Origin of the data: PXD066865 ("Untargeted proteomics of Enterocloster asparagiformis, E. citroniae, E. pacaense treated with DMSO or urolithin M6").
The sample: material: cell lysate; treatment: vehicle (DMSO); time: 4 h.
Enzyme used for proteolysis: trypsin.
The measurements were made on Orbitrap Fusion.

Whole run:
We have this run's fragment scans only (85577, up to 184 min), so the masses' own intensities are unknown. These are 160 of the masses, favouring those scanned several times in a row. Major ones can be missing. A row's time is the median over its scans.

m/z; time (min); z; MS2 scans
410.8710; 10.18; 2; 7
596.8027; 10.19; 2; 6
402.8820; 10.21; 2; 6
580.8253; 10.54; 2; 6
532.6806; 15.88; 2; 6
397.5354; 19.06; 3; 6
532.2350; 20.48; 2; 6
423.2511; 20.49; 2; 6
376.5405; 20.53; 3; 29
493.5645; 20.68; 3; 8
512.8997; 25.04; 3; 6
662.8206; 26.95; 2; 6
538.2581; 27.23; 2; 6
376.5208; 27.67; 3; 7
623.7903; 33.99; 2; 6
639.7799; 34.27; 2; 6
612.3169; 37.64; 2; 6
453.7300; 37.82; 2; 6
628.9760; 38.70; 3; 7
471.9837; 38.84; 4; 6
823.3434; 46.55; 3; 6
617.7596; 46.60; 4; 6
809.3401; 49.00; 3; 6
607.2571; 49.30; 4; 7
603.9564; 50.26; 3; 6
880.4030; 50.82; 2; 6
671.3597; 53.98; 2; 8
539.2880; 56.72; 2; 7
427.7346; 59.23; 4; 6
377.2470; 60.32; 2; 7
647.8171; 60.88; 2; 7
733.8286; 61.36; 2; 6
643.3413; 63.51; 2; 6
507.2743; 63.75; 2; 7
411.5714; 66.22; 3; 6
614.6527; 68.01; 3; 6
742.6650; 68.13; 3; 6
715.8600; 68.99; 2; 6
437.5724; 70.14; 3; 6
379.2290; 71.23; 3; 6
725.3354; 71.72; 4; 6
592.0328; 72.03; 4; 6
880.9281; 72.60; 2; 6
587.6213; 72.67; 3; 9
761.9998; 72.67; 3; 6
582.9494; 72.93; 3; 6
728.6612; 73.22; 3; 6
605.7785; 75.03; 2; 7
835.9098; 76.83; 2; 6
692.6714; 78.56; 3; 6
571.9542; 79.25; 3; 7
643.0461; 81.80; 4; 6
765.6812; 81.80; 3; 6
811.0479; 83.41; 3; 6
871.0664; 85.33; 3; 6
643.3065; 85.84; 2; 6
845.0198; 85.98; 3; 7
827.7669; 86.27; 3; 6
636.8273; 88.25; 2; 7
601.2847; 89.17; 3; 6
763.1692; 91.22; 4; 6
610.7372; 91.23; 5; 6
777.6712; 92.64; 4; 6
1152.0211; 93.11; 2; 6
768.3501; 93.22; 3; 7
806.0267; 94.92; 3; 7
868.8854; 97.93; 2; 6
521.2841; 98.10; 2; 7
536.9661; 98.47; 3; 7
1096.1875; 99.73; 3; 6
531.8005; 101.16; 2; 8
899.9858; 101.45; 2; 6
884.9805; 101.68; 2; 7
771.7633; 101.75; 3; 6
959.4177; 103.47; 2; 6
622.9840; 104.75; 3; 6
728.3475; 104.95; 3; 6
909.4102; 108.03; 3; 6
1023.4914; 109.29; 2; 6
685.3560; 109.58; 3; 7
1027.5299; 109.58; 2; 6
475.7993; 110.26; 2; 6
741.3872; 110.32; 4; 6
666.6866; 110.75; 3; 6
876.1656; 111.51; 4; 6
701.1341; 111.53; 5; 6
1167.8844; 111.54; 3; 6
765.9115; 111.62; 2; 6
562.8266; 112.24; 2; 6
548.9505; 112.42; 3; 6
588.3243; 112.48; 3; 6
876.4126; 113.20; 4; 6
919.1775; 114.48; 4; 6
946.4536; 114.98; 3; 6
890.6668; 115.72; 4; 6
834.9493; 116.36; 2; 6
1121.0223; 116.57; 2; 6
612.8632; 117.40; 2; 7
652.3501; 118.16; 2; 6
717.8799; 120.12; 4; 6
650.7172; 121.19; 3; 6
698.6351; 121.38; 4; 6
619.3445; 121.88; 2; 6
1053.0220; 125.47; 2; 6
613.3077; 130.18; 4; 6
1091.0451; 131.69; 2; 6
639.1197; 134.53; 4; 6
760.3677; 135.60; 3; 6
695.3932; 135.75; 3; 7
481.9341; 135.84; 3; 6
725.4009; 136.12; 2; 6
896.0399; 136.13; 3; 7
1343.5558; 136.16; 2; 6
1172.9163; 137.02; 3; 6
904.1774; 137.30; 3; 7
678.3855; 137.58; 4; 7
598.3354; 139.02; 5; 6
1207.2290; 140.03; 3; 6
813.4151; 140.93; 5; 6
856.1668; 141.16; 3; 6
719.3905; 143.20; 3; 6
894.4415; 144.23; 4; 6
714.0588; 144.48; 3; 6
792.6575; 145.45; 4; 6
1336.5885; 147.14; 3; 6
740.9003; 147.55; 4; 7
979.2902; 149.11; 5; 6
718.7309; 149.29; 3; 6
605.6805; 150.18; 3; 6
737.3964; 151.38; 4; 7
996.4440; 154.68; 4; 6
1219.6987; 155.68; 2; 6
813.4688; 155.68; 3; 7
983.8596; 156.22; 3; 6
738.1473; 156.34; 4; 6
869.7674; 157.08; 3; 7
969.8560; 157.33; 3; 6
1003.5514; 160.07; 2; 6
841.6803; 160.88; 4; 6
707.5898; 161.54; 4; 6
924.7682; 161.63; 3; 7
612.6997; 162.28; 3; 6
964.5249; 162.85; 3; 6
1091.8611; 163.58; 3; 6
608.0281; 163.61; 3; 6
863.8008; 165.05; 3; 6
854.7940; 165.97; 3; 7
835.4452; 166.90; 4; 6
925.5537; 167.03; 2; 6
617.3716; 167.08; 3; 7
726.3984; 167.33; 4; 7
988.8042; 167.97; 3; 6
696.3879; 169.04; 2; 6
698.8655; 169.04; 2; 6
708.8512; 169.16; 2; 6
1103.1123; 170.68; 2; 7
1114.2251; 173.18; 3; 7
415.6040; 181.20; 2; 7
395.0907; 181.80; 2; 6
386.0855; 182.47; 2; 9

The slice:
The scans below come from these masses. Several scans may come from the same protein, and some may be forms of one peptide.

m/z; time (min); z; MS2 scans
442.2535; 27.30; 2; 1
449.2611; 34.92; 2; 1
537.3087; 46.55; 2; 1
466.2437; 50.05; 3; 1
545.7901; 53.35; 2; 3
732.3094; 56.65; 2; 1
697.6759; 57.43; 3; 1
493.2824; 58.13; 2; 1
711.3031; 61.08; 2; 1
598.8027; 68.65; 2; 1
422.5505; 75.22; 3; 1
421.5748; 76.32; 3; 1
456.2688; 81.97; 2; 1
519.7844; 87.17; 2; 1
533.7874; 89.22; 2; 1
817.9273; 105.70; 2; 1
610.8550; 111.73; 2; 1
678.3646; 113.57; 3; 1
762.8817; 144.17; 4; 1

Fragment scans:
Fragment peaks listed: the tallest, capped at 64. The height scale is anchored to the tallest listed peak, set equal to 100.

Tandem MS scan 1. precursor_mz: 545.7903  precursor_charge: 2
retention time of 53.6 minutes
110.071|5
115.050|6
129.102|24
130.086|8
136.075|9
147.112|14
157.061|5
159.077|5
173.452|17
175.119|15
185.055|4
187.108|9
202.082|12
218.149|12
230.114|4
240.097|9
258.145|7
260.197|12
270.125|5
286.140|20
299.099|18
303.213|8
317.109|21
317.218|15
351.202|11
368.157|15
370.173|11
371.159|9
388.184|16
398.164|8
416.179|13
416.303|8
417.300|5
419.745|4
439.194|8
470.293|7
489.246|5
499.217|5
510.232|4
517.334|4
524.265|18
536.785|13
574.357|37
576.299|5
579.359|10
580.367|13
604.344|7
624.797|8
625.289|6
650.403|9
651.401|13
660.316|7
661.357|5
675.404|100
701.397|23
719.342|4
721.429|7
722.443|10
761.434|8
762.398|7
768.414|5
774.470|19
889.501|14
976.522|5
Identified fragments:
y1+ 147.112
y2+ 218.149
y3+ 317.218
y5+ 517.334
y6+ 574.357
y7+ 675.404
y8+ 774.470
y9+ 889.501
y10+ 976.522
b2+ 115.050
b3+ 202.082
b4+ 317.109
b5+ 416.179
y1-H2O+ 129.102
y1-NH3+ 130.086
b4-H2O+ 299.099
b5-H2O+ 398.164
b6-H2O+ 499.217
a5+ 388.184
parent-H2O++ 536.785
TG internal 159.077
VTG internal 258.145
Top candidate: GGSDVTGSIVAK
Confidence: confident, 99%

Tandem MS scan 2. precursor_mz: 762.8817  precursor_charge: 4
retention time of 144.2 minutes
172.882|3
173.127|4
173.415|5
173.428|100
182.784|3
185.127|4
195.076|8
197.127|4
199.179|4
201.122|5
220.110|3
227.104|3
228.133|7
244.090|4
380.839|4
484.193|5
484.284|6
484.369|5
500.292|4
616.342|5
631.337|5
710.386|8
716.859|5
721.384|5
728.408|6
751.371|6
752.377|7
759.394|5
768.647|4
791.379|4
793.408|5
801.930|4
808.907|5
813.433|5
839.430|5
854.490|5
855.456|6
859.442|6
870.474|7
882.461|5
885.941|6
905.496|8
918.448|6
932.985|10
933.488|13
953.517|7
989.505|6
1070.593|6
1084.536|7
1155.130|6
Identified fragments: none
Top candidate: no peptide assigned

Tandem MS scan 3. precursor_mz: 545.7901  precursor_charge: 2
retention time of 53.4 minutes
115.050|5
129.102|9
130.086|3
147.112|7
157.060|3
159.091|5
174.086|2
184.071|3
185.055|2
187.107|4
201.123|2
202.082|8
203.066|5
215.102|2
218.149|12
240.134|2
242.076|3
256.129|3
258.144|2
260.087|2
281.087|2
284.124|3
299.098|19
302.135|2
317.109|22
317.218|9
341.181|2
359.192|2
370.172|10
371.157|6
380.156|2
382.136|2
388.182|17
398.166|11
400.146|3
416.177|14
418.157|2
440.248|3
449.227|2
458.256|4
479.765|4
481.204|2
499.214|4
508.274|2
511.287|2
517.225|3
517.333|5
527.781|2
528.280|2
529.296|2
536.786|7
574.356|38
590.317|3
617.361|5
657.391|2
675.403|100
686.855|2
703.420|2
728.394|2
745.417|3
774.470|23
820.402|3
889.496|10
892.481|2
Same precursor as scan 1 and at about the same time. Recurring here: that scan's y1+, y2+, y3+, y5+, y6+, y7+, y8+ and y9+.
Identified fragments:
y1+ 147.112
y2+ 218.149
y3+ 317.218
y5+ 517.333
y6+ 574.356
y7+ 675.403
y8+ 774.470
y9+ 889.496
b2+ 115.050
b3+ 202.082
b4+ 317.109
b5+ 416.177
b6+ 517.225
y1-H2O+ 129.102
y1-NH3+ 130.086
y2-NH3+ 201.123
y7-H2O+ 657.391
y10-H2O++ 479.765
y11-H2O++ 508.274
b3-H2O+ 184.071
b4-H2O+ 299.098
b5-H2O+ 398.166
b6-H2O+ 499.214
a3+ 174.086
a5+ 388.182
parent-H2O++ 536.786
SD-H2O internal 185.055
DV-CO internal 187.107
SD internal 203.066
DV internal 215.102
VTG-H2O internal 240.134
GSD-H2O internal 242.076
VTG internal 258.144
GSD internal 260.087
SDV-H2O internal 284.124
SDV internal 302.135
TGSI internal 359.192
Top candidate: GGSDVTGSIVAK
Confidence: confident, 99%

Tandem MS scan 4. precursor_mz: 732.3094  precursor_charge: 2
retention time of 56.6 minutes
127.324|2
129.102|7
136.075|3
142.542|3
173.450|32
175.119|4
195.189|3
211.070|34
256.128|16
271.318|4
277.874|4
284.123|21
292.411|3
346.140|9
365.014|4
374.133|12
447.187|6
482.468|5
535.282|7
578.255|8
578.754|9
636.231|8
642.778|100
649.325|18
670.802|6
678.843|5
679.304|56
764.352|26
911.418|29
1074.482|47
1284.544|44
Identified fragments:
y1+ 175.119
y5+ 535.282
y6+ 649.325
y7+ 764.352
y8+ 911.418
y9+ 1074.482
imm(Y) 136.075
Top candidate: (+42.01)-M(+15.99)EAYFDNSATTR
Confidence: confident, 99%

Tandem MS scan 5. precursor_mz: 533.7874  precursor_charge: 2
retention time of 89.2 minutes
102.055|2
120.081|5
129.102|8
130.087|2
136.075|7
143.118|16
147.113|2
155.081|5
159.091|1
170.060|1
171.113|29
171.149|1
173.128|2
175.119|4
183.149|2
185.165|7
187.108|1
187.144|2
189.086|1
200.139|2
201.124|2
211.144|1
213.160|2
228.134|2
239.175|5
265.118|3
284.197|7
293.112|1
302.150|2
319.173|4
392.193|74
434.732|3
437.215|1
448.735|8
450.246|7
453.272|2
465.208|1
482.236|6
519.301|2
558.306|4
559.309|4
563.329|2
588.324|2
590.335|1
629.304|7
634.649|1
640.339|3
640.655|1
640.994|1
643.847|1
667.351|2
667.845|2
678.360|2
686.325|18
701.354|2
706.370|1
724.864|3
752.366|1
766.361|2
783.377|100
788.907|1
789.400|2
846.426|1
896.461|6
Identified fragments:
y1+ 175.119
y3+ 319.173
y4+ 482.236
y5+ 629.304
y6+ 686.325
y7+ 783.377
y7++ 392.193
y8+ 896.461
y8++ 448.735
b2+ 171.113
b3+ 284.197
y4-NH3+ 465.208
a2+ 143.118
PG internal 155.081
IP-CO internal 183.149
VI-CO internal 185.165
IP internal 211.144
VI internal 213.160
PGF internal 302.150
imm(F) 120.081
imm(Y) 136.075
Top candidate: AVIPGFYGSR
Confidence: confident, 99%

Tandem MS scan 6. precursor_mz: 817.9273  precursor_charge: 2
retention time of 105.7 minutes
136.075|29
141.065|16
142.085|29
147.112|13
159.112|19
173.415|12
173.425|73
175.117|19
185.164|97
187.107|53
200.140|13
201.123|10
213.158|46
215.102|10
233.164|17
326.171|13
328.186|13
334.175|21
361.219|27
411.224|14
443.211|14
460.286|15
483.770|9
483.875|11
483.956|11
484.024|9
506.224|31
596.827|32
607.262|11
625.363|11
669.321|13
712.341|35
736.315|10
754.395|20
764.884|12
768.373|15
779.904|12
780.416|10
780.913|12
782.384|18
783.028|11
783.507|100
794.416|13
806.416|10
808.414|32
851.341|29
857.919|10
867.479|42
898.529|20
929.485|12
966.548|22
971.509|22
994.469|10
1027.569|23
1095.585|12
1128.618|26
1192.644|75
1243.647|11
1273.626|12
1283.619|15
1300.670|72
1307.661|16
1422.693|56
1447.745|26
Identified fragments:
y1+ 147.112
y3+ 411.224
y5+ 625.363
y6+ 754.395
y7+ 867.479
y8+ 966.548
y8++ 483.770
y9+ 1095.585
y10+ 1192.644
y10++ 596.827
y11+ 1307.661
y12+ 1422.693
b2+ 213.158
b3+ 328.186
b4+ 443.211
b7+ 768.373
a2+ 185.164
PEV internal 326.171
imm(Y) 136.075
Top candidate: IVDDPEVIETITYK
Confidence: confident, 99%

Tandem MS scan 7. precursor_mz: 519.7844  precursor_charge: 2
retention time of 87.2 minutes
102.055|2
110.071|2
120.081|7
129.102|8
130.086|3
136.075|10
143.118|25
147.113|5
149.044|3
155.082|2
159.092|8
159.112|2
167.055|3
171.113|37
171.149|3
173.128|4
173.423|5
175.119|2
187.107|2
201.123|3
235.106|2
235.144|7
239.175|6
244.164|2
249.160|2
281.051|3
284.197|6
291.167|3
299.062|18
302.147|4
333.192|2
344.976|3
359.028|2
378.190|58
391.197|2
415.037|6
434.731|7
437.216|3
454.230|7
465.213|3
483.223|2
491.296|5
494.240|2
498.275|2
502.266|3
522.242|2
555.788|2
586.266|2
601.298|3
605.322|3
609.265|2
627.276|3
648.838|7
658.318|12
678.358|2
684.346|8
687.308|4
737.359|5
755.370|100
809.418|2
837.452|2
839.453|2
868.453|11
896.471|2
Identified fragments:
y1+ 147.113
y3+ 291.167
y4+ 454.230
y5+ 601.298
y6+ 658.318
y7+ 755.370
y7++ 378.190
y8+ 868.453
y8++ 434.731
b2+ 171.113
b3+ 284.197
y1-H2O+ 129.102
y1-NH3+ 130.086
y7-H2O+ 737.359
a2+ 143.118
PG internal 155.082
PGF internal 302.147
PGFY internal 465.213
PGFYGS internal 609.265
imm(F) 120.081
imm(Y) 136.075
Top candidate: AVIPGFYGSK
Confidence: confident, 99%

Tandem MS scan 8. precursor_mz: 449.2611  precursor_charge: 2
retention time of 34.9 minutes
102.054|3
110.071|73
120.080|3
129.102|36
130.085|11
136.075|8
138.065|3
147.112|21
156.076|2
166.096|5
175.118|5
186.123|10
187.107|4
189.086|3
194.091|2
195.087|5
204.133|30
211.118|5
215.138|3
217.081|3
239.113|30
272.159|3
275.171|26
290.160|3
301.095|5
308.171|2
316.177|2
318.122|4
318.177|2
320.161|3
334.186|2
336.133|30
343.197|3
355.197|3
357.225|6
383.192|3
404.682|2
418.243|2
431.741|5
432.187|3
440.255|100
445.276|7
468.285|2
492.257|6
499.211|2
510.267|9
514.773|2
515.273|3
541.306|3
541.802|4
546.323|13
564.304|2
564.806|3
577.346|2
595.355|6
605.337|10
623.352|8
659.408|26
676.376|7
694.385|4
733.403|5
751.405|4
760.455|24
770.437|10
Identified fragments:
y1+ 147.112
y2+ 204.133
y3+ 275.171
y5+ 445.276
y6+ 546.323
y7+ 659.408
y8+ 760.455
b2+ 239.113
b5+ 510.267
b6+ 623.352
b7+ 694.385
b8+ 751.405
y1-H2O+ 129.102
y1-NH3+ 130.085
y2-H2O+ 186.123
y2-NH3+ 187.107
b3-H2O+ 334.186
b5-H2O+ 492.257
b6-H2O+ 605.337
b7-H2O+ 676.376
b8-H2O+ 733.403
a2+ 211.118
a6+ 595.355
parent-H2O++ 440.255
TI internal 215.138
ITG internal 272.159
TGIA internal 343.197
imm(H) 110.071
Top candidate: HTITGIAGK
Confidence: confident, 99%

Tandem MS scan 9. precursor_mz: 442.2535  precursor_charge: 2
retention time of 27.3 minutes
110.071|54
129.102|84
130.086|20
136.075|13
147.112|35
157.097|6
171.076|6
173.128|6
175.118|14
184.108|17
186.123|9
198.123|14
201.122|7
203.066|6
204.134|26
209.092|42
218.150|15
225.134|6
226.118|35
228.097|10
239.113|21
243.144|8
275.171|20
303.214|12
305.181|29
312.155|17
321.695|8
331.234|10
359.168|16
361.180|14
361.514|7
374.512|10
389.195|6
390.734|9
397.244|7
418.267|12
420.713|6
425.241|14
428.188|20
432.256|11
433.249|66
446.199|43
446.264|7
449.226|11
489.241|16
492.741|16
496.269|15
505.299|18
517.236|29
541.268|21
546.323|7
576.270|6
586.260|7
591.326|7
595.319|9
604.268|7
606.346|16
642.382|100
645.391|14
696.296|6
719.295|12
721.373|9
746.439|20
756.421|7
Identified fragments:
y1+ 147.112
y2+ 204.134
y3+ 275.171
y6+ 546.323
y7+ 645.391
y8+ 746.439
b2+ 239.113
y1-H2O+ 129.102
y1-NH3+ 130.086
y2-H2O+ 186.123
b6-H2O+ 591.326
parent-H2O++ 433.249
imm(H) 110.071
Top candidate: HTVTGIAGK
Confidence: confident, 99%
Apparently also in the isolation window: RSDSASDTSISAK, charge 3, m/z 442.22; its peaks: y2+ 218.150, y3+ 305.181, b3+ 359.168, y4+ 418.267, b4+ 446.199, y5+ 505.299, b5+ 517.236, b6+ 604.268, y6+ 606.346, b7+ 719.295, y7+ 721.373

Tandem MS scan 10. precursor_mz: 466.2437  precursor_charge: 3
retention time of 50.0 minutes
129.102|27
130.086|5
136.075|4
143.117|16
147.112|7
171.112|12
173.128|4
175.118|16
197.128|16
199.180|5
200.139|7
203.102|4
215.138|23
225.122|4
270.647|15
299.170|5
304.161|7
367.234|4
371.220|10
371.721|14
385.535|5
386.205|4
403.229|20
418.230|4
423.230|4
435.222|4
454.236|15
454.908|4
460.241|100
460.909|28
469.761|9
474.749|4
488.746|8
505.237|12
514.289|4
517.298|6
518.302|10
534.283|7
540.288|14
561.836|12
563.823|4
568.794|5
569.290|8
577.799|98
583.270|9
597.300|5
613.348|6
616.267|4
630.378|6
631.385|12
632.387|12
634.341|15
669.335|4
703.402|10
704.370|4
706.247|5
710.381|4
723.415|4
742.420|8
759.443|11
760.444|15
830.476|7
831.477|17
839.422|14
Identified fragments:
y1+ 175.118
y2+ 304.161
y3+ 403.229
y4+ 540.288
y4++ 270.647
y5+ 669.335
y7++ 469.761
y8++ 534.283
y9++ 577.799
y9+++ 385.535
y10++ 634.341
y10+++ 423.230
y3-NH3+ 386.205
y9-H2O++ 568.794
y9-NH3++ 569.290
b2-H2O+ 225.122
b5-H2O+ 597.300
b6-H2O+ 710.381
b7-H2O+ 839.422
b8-H2O++ 488.746
a2+ 215.138
parent-H2O+++ 460.241
Top candidate: ELSERLEHVER
Confidence: confident, 99%
Apparently also in the isolation window: VAQLVEAAK, charge 2, m/z 464.78; its peaks: y1+ 147.112, b2+ 171.112, b3+ 299.170, y4+ 418.230, y5+ 517.298, y6+ 630.378

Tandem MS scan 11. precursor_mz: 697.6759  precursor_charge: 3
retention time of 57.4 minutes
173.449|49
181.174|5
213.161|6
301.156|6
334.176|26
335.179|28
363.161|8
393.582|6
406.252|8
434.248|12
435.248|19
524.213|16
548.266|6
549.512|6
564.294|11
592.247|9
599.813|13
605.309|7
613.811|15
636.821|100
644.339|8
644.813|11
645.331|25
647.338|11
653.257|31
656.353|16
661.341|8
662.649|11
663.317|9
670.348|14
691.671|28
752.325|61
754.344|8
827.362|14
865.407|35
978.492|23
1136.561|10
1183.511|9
Identified fragments:
y4+ 524.213
y5+ 653.257
y6+ 752.325
y7+ 865.407
y8+ 978.492
y10+ 1136.561
b7+ 827.362
b11++ 613.811
b12++ 670.348
b10-H2O++ 548.266
b12-H2O++ 661.341
parent-H2O+++ 691.671
Top candidate: NTNRPEDKGTLIVESTC[+58.0055]R
Confidence: probable, 90%

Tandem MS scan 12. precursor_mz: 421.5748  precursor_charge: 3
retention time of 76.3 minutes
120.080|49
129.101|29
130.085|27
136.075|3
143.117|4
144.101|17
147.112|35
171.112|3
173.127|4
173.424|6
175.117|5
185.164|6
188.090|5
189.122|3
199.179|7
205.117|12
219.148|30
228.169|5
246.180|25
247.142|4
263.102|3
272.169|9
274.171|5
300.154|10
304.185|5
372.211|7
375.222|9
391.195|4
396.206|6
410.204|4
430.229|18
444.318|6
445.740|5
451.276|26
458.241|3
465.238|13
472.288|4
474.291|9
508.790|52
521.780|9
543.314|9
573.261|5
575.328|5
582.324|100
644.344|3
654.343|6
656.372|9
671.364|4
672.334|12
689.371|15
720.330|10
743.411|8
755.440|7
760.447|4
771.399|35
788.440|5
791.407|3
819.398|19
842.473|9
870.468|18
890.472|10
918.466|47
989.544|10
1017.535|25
Identified fragments:
y1+ 147.112
y2+ 246.180
y3++ 173.127
y4+ 444.318
y8++ 451.276
y9++ 508.790
y10++ 582.324
b2+ 247.142
b7+ 819.398
b7++ 410.204
b8+ 918.466
b9+ 1017.535
y1-H2O+ 129.101
y1-NH3+ 130.085
y2-H2O+ 228.169
a2+ 219.148
a7+ 791.407
a8+ 890.472
a9+ 989.544
FD internal 263.102
imm(F) 120.080
Top candidate: VFDSVRDVVVK
Confidence: confident, 99%

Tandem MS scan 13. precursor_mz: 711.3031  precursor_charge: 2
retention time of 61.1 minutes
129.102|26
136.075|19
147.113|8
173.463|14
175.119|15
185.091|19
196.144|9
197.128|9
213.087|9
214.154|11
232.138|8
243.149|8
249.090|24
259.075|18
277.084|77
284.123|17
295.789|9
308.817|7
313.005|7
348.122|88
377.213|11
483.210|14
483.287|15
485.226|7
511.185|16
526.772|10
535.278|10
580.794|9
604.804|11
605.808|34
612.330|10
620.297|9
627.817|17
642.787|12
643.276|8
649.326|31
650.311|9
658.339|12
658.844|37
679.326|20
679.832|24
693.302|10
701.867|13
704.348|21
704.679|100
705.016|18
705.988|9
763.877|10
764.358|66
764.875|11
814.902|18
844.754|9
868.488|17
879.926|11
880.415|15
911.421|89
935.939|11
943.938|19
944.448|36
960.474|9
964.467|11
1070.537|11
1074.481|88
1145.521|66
Compared with scan 4, the neutral mass is about 42.01 Da lighter. Shared peaks include that scan's y1+, y5+, y6+, y7+, y8+ and y9+.
Identified fragments:
y1+ 175.119
y3+ 377.213
y5+ 535.278
y6+ 649.326
y7+ 764.358
y8+ 911.421
y9+ 1074.481
y10+ 1145.521
b2+ 277.084
b3+ 348.122
b4+ 511.185
b2-CH4SO+ 213.087
b2-H2O+ 259.075
b3-CH4SO+ 284.123
a2+ 249.090
imm(Y) 136.075
Top candidate: M(+15.99)EAYFDNSATTR
Confidence: confident, 99%

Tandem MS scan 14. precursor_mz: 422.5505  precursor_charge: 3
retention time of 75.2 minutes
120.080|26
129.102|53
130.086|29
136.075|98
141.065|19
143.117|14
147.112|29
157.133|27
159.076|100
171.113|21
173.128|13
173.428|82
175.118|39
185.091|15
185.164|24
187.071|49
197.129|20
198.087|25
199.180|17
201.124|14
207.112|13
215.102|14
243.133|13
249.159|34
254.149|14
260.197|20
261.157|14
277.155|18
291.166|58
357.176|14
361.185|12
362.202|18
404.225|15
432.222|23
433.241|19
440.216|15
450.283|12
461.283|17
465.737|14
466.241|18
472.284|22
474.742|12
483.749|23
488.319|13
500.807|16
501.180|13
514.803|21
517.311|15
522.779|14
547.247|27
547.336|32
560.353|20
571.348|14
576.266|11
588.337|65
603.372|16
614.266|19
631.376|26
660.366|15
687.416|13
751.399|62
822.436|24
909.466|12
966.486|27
Identified fragments: none
Top candidate: no reliable match

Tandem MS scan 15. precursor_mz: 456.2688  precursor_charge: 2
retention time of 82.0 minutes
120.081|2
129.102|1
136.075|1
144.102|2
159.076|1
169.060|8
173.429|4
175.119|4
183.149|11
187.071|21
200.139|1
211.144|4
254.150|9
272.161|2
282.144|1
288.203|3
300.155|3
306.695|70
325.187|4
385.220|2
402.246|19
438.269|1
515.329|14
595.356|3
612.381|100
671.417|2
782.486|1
Identified fragments:
y1+ 175.119
y2+ 288.203
y3+ 402.246
y4+ 515.329
y5+ 612.381
y5++ 306.695
y7+ 782.486
b2+ 187.071
b3+ 300.155
y3-NH3+ 385.220
y5-NH3+ 595.356
b2-H2O+ 169.060
b3-H2O+ 282.144
a2+ 159.076
a3+ 272.161
IP-CO internal 183.149
IP internal 211.144
PIN internal 325.187
IPIN internal 438.269
Top candidate: EGIPINIR
Confidence: confident, 99%

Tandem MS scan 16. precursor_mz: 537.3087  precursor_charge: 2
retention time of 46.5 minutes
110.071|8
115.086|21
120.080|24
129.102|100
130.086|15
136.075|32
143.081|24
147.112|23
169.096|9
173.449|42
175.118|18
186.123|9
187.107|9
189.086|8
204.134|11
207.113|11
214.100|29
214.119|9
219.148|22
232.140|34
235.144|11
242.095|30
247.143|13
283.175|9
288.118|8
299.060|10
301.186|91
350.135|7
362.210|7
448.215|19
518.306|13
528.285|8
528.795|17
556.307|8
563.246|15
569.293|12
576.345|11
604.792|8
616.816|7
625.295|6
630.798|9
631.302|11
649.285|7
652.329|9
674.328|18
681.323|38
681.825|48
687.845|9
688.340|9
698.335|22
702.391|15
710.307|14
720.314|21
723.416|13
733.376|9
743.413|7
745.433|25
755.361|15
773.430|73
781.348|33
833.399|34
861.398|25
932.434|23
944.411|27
Identified fragments:
y1+ 147.112
y2+ 204.134
y3+ 301.186
y6+ 556.307
b4+ 518.306
b6+ 702.391
b7+ 773.430
y1-H2O+ 129.102
y1-NH3+ 130.086
y2-H2O+ 186.123
y2-NH3+ 187.107
y3-H2O+ 283.175
a7+ 745.433
parent-NH3++ 528.795
imm(Y) 136.075
Top candidate: RYVVPSAPGK
Confidence: confident, 99%

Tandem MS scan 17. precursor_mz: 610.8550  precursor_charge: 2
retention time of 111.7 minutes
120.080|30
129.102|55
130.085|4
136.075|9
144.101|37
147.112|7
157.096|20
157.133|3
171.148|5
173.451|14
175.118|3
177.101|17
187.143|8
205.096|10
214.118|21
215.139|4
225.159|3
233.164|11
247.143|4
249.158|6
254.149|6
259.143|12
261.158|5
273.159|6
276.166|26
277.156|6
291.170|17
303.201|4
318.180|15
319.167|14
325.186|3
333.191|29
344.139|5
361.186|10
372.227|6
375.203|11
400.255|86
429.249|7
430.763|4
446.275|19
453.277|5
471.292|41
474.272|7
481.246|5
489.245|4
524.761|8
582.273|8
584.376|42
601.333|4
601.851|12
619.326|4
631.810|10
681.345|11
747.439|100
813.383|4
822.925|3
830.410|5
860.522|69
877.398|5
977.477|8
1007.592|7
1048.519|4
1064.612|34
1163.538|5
Identified fragments:
y1+ 147.112
y3+ 303.201
y4+ 400.255
y5+ 471.292
y6+ 584.376
y7+ 747.439
y8+ 860.522
y8++ 430.763
y9+ 1007.592
y10+ 1064.612
b2+ 157.096
b3+ 214.118
b4+ 361.186
b5+ 474.272
y1-NH3+ 130.085
b6-H2O+ 619.326
a2+ 129.102
a4+ 333.191
a5+ 446.275
parent-H2O++ 601.851
GF-CO internal 177.101
GF internal 205.096
FL-CO internal 233.164
LY-CO internal 249.158
PGV internal 254.149
FL internal 261.158
LY internal 277.156
GFL internal 318.180
APGV internal 325.186
GFLY internal 481.246
imm(F) 120.080
imm(Y) 136.075
Top candidate: GVGFLYIAPGVK
Confidence: confident, 99%

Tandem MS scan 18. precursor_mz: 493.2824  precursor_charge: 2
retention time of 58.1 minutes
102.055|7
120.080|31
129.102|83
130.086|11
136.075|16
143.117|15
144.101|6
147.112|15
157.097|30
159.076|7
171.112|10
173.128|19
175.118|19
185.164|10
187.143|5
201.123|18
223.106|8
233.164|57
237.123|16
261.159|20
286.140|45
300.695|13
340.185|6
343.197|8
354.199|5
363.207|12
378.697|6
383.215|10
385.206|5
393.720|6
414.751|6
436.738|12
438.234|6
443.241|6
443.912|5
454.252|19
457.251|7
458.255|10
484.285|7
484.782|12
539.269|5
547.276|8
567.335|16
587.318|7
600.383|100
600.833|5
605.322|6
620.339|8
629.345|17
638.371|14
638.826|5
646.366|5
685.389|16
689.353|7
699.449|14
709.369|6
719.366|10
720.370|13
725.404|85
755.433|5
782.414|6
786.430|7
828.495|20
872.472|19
Identified fragments:
y1+ 175.118
y3+ 383.215
y4+ 454.252
y5+ 567.335
y6+ 638.371
y7+ 725.404
y7++ 363.207
y8+ 872.472
y8++ 436.738
b2+ 261.159
y7-H2O++ 354.199
a2+ 233.164
SALA internal 343.197
imm(F) 120.080
Top candidate: IFSALAHAR
Confidence: confident, 99%
Apparently also in the isolation window: GVEVPSLKR, charge 2, m/z 492.80; its peaks: b2+ 157.097, b3+ 286.140, b4+ 385.206, y5+ 600.383, y6+ 699.449, y7+ 828.495

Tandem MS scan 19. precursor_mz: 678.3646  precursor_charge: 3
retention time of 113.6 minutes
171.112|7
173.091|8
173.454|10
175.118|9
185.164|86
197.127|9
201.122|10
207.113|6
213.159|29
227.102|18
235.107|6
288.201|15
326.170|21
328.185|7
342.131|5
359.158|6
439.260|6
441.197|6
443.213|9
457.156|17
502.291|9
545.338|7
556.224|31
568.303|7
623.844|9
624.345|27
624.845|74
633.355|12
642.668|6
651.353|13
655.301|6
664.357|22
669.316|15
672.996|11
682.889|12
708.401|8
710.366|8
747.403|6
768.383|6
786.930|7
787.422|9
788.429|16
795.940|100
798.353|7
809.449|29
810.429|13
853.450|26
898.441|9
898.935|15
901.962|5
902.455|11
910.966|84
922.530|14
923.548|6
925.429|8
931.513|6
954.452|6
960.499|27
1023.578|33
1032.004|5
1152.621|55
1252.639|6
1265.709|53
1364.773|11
Compared with scan 6, this peptide measures about 398.23 Da heavier. Shared peaks include that scan's b2+, b3+ and b4+. Shifted by that mass: that scan's y1+ to 545.338 (y4+ here), y3+ to 809.449 (y6+ here), y5+ to 1023.578 (y8+ here), y6+ to 1152.621 (y9+ here), y7+ to 1265.709 (y10+ here).
Identified fragments:
y1+ 175.118
y2+ 288.201
y4+ 545.338
y5+ 708.401
y6+ 809.449
y7+ 922.530
y8+ 1023.578
y9+ 1152.621
y10+ 1265.709
y10++ 633.355
y11+ 1364.773
y11++ 682.889
y13++ 795.940
y14++ 853.450
y15++ 910.966
y16++ 960.499
b2+ 213.159
b3+ 328.185
b4+ 443.213
y9-NH3++ 568.303
y10-H2O++ 624.345
y10-NH3++ 624.845
y13-H2O++ 786.930
y13-NH3++ 787.422
y15-H2O++ 901.962
y15-NH3++ 902.455
a2+ 185.164
PE internal 227.102
PEV internal 326.170
DPE internal 342.131
DPEV internal 441.197
DDPE internal 457.156
Top candidate: IVDDPEVIETITYKELR
Confidence: confident, 99%

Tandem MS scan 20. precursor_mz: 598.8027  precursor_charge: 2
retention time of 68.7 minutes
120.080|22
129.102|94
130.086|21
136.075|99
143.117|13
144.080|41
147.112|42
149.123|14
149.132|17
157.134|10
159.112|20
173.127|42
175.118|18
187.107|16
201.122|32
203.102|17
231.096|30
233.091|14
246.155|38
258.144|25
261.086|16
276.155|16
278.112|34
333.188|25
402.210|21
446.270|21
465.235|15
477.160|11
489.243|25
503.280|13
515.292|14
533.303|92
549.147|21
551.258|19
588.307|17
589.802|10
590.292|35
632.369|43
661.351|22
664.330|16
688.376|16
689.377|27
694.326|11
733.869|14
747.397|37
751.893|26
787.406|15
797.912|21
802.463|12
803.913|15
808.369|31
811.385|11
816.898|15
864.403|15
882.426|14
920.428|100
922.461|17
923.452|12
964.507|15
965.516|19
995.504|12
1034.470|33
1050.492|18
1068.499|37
Identified fragments:
y1+ 147.112
y2+ 276.155
y4+ 503.280
y7+ 864.403
y9+ 1068.499
b3+ 333.188
b6+ 694.326
b7+ 808.369
b9+ 1050.492
y1-H2O+ 129.102
y1-NH3+ 130.086
y2-H2O+ 258.144
parent-H2O++ 589.802
parent-NH3++ 590.292
imm(F) 120.080
Top candidate: KGFC[+58.0055]SINIEK
Confidence: probable, 90%

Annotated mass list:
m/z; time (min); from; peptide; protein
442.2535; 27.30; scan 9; HTVTGIAGK; a variant or close relative of Aspartokinase (A0A3E2VG38)
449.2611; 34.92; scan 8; HTITGIAGK; Aspartokinase (A0A3E2VG38)
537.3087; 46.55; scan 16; RYVVPSAPGK; Aspartokinase (A0A3E2VG38)
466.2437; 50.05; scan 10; ELSERLEHVER; Aspartokinase (A0A3E2VG38)
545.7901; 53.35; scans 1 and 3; GGSDVTGSIVAK; Aspartokinase (A0A3E2VG38)
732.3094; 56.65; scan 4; (+42.01)-M(+15.99)EAYFDNSATTR; Aminotransferase class V-fold PLP-dependent enzyme (A0A3E2VPU4)
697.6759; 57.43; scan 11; NTNRPEDKGTLIVESTC[+58.0055]R; Aspartokinase (A0A3E2VG38)
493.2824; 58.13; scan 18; IFSALAHAR; a variant or close relative of Aspartokinase (A0A3E2VG38)
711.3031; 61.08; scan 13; M(+15.99)EAYFDNSATTR; Aminotransferase class V-fold PLP-dependent enzyme (A0A3E2VPU4)
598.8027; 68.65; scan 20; KGFC[+58.0055]SINIEK; Aspartokinase (A0A3E2VG38)
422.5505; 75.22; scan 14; not assigned; -
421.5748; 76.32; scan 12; VFDSVRDVVVK; Aminotransferase class V-fold PLP-dependent enzyme (A0A3E2VPU4)
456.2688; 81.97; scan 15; EGIPINIR; Aspartokinase (A0A3E2VG38)
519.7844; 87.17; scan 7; AVIPGFYGSK; Aspartokinase (A0A3E2VG38)
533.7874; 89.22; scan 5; AVIPGFYGSR; a variant or close relative of Aspartokinase (A0A3E2VG38)
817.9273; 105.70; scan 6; IVDDPEVIETITYK; Aspartokinase (A0A3E2VG38)
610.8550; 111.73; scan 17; GVGFLYIAPGVK; Aminotransferase class V-fold PLP-dependent enzyme (A0A3E2VPU4)
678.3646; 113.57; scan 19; IVDDPEVIETITYKELR; Aspartokinase (A0A3E2VG38)
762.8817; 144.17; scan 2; not assigned; -

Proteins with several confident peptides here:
- Scans 1, 3, 5, 6, 7, 8, 9, 10, 11, 15, 16, 18, 19 and 20: 13 peptides of Aspartokinase (ABID13_000079, A0A3E2VG38, Enterocloster citroniae) or of its close relatives.
- Scans 4, 12, 13 and 17: 3 peptides of Aminotransferase class V-fold PLP-dependent enzyme (ABID13_003794, A0A3E2VPU4, Enterocloster citroniae). These scans cover residues 1-23 and 209-220 of its 382 residues.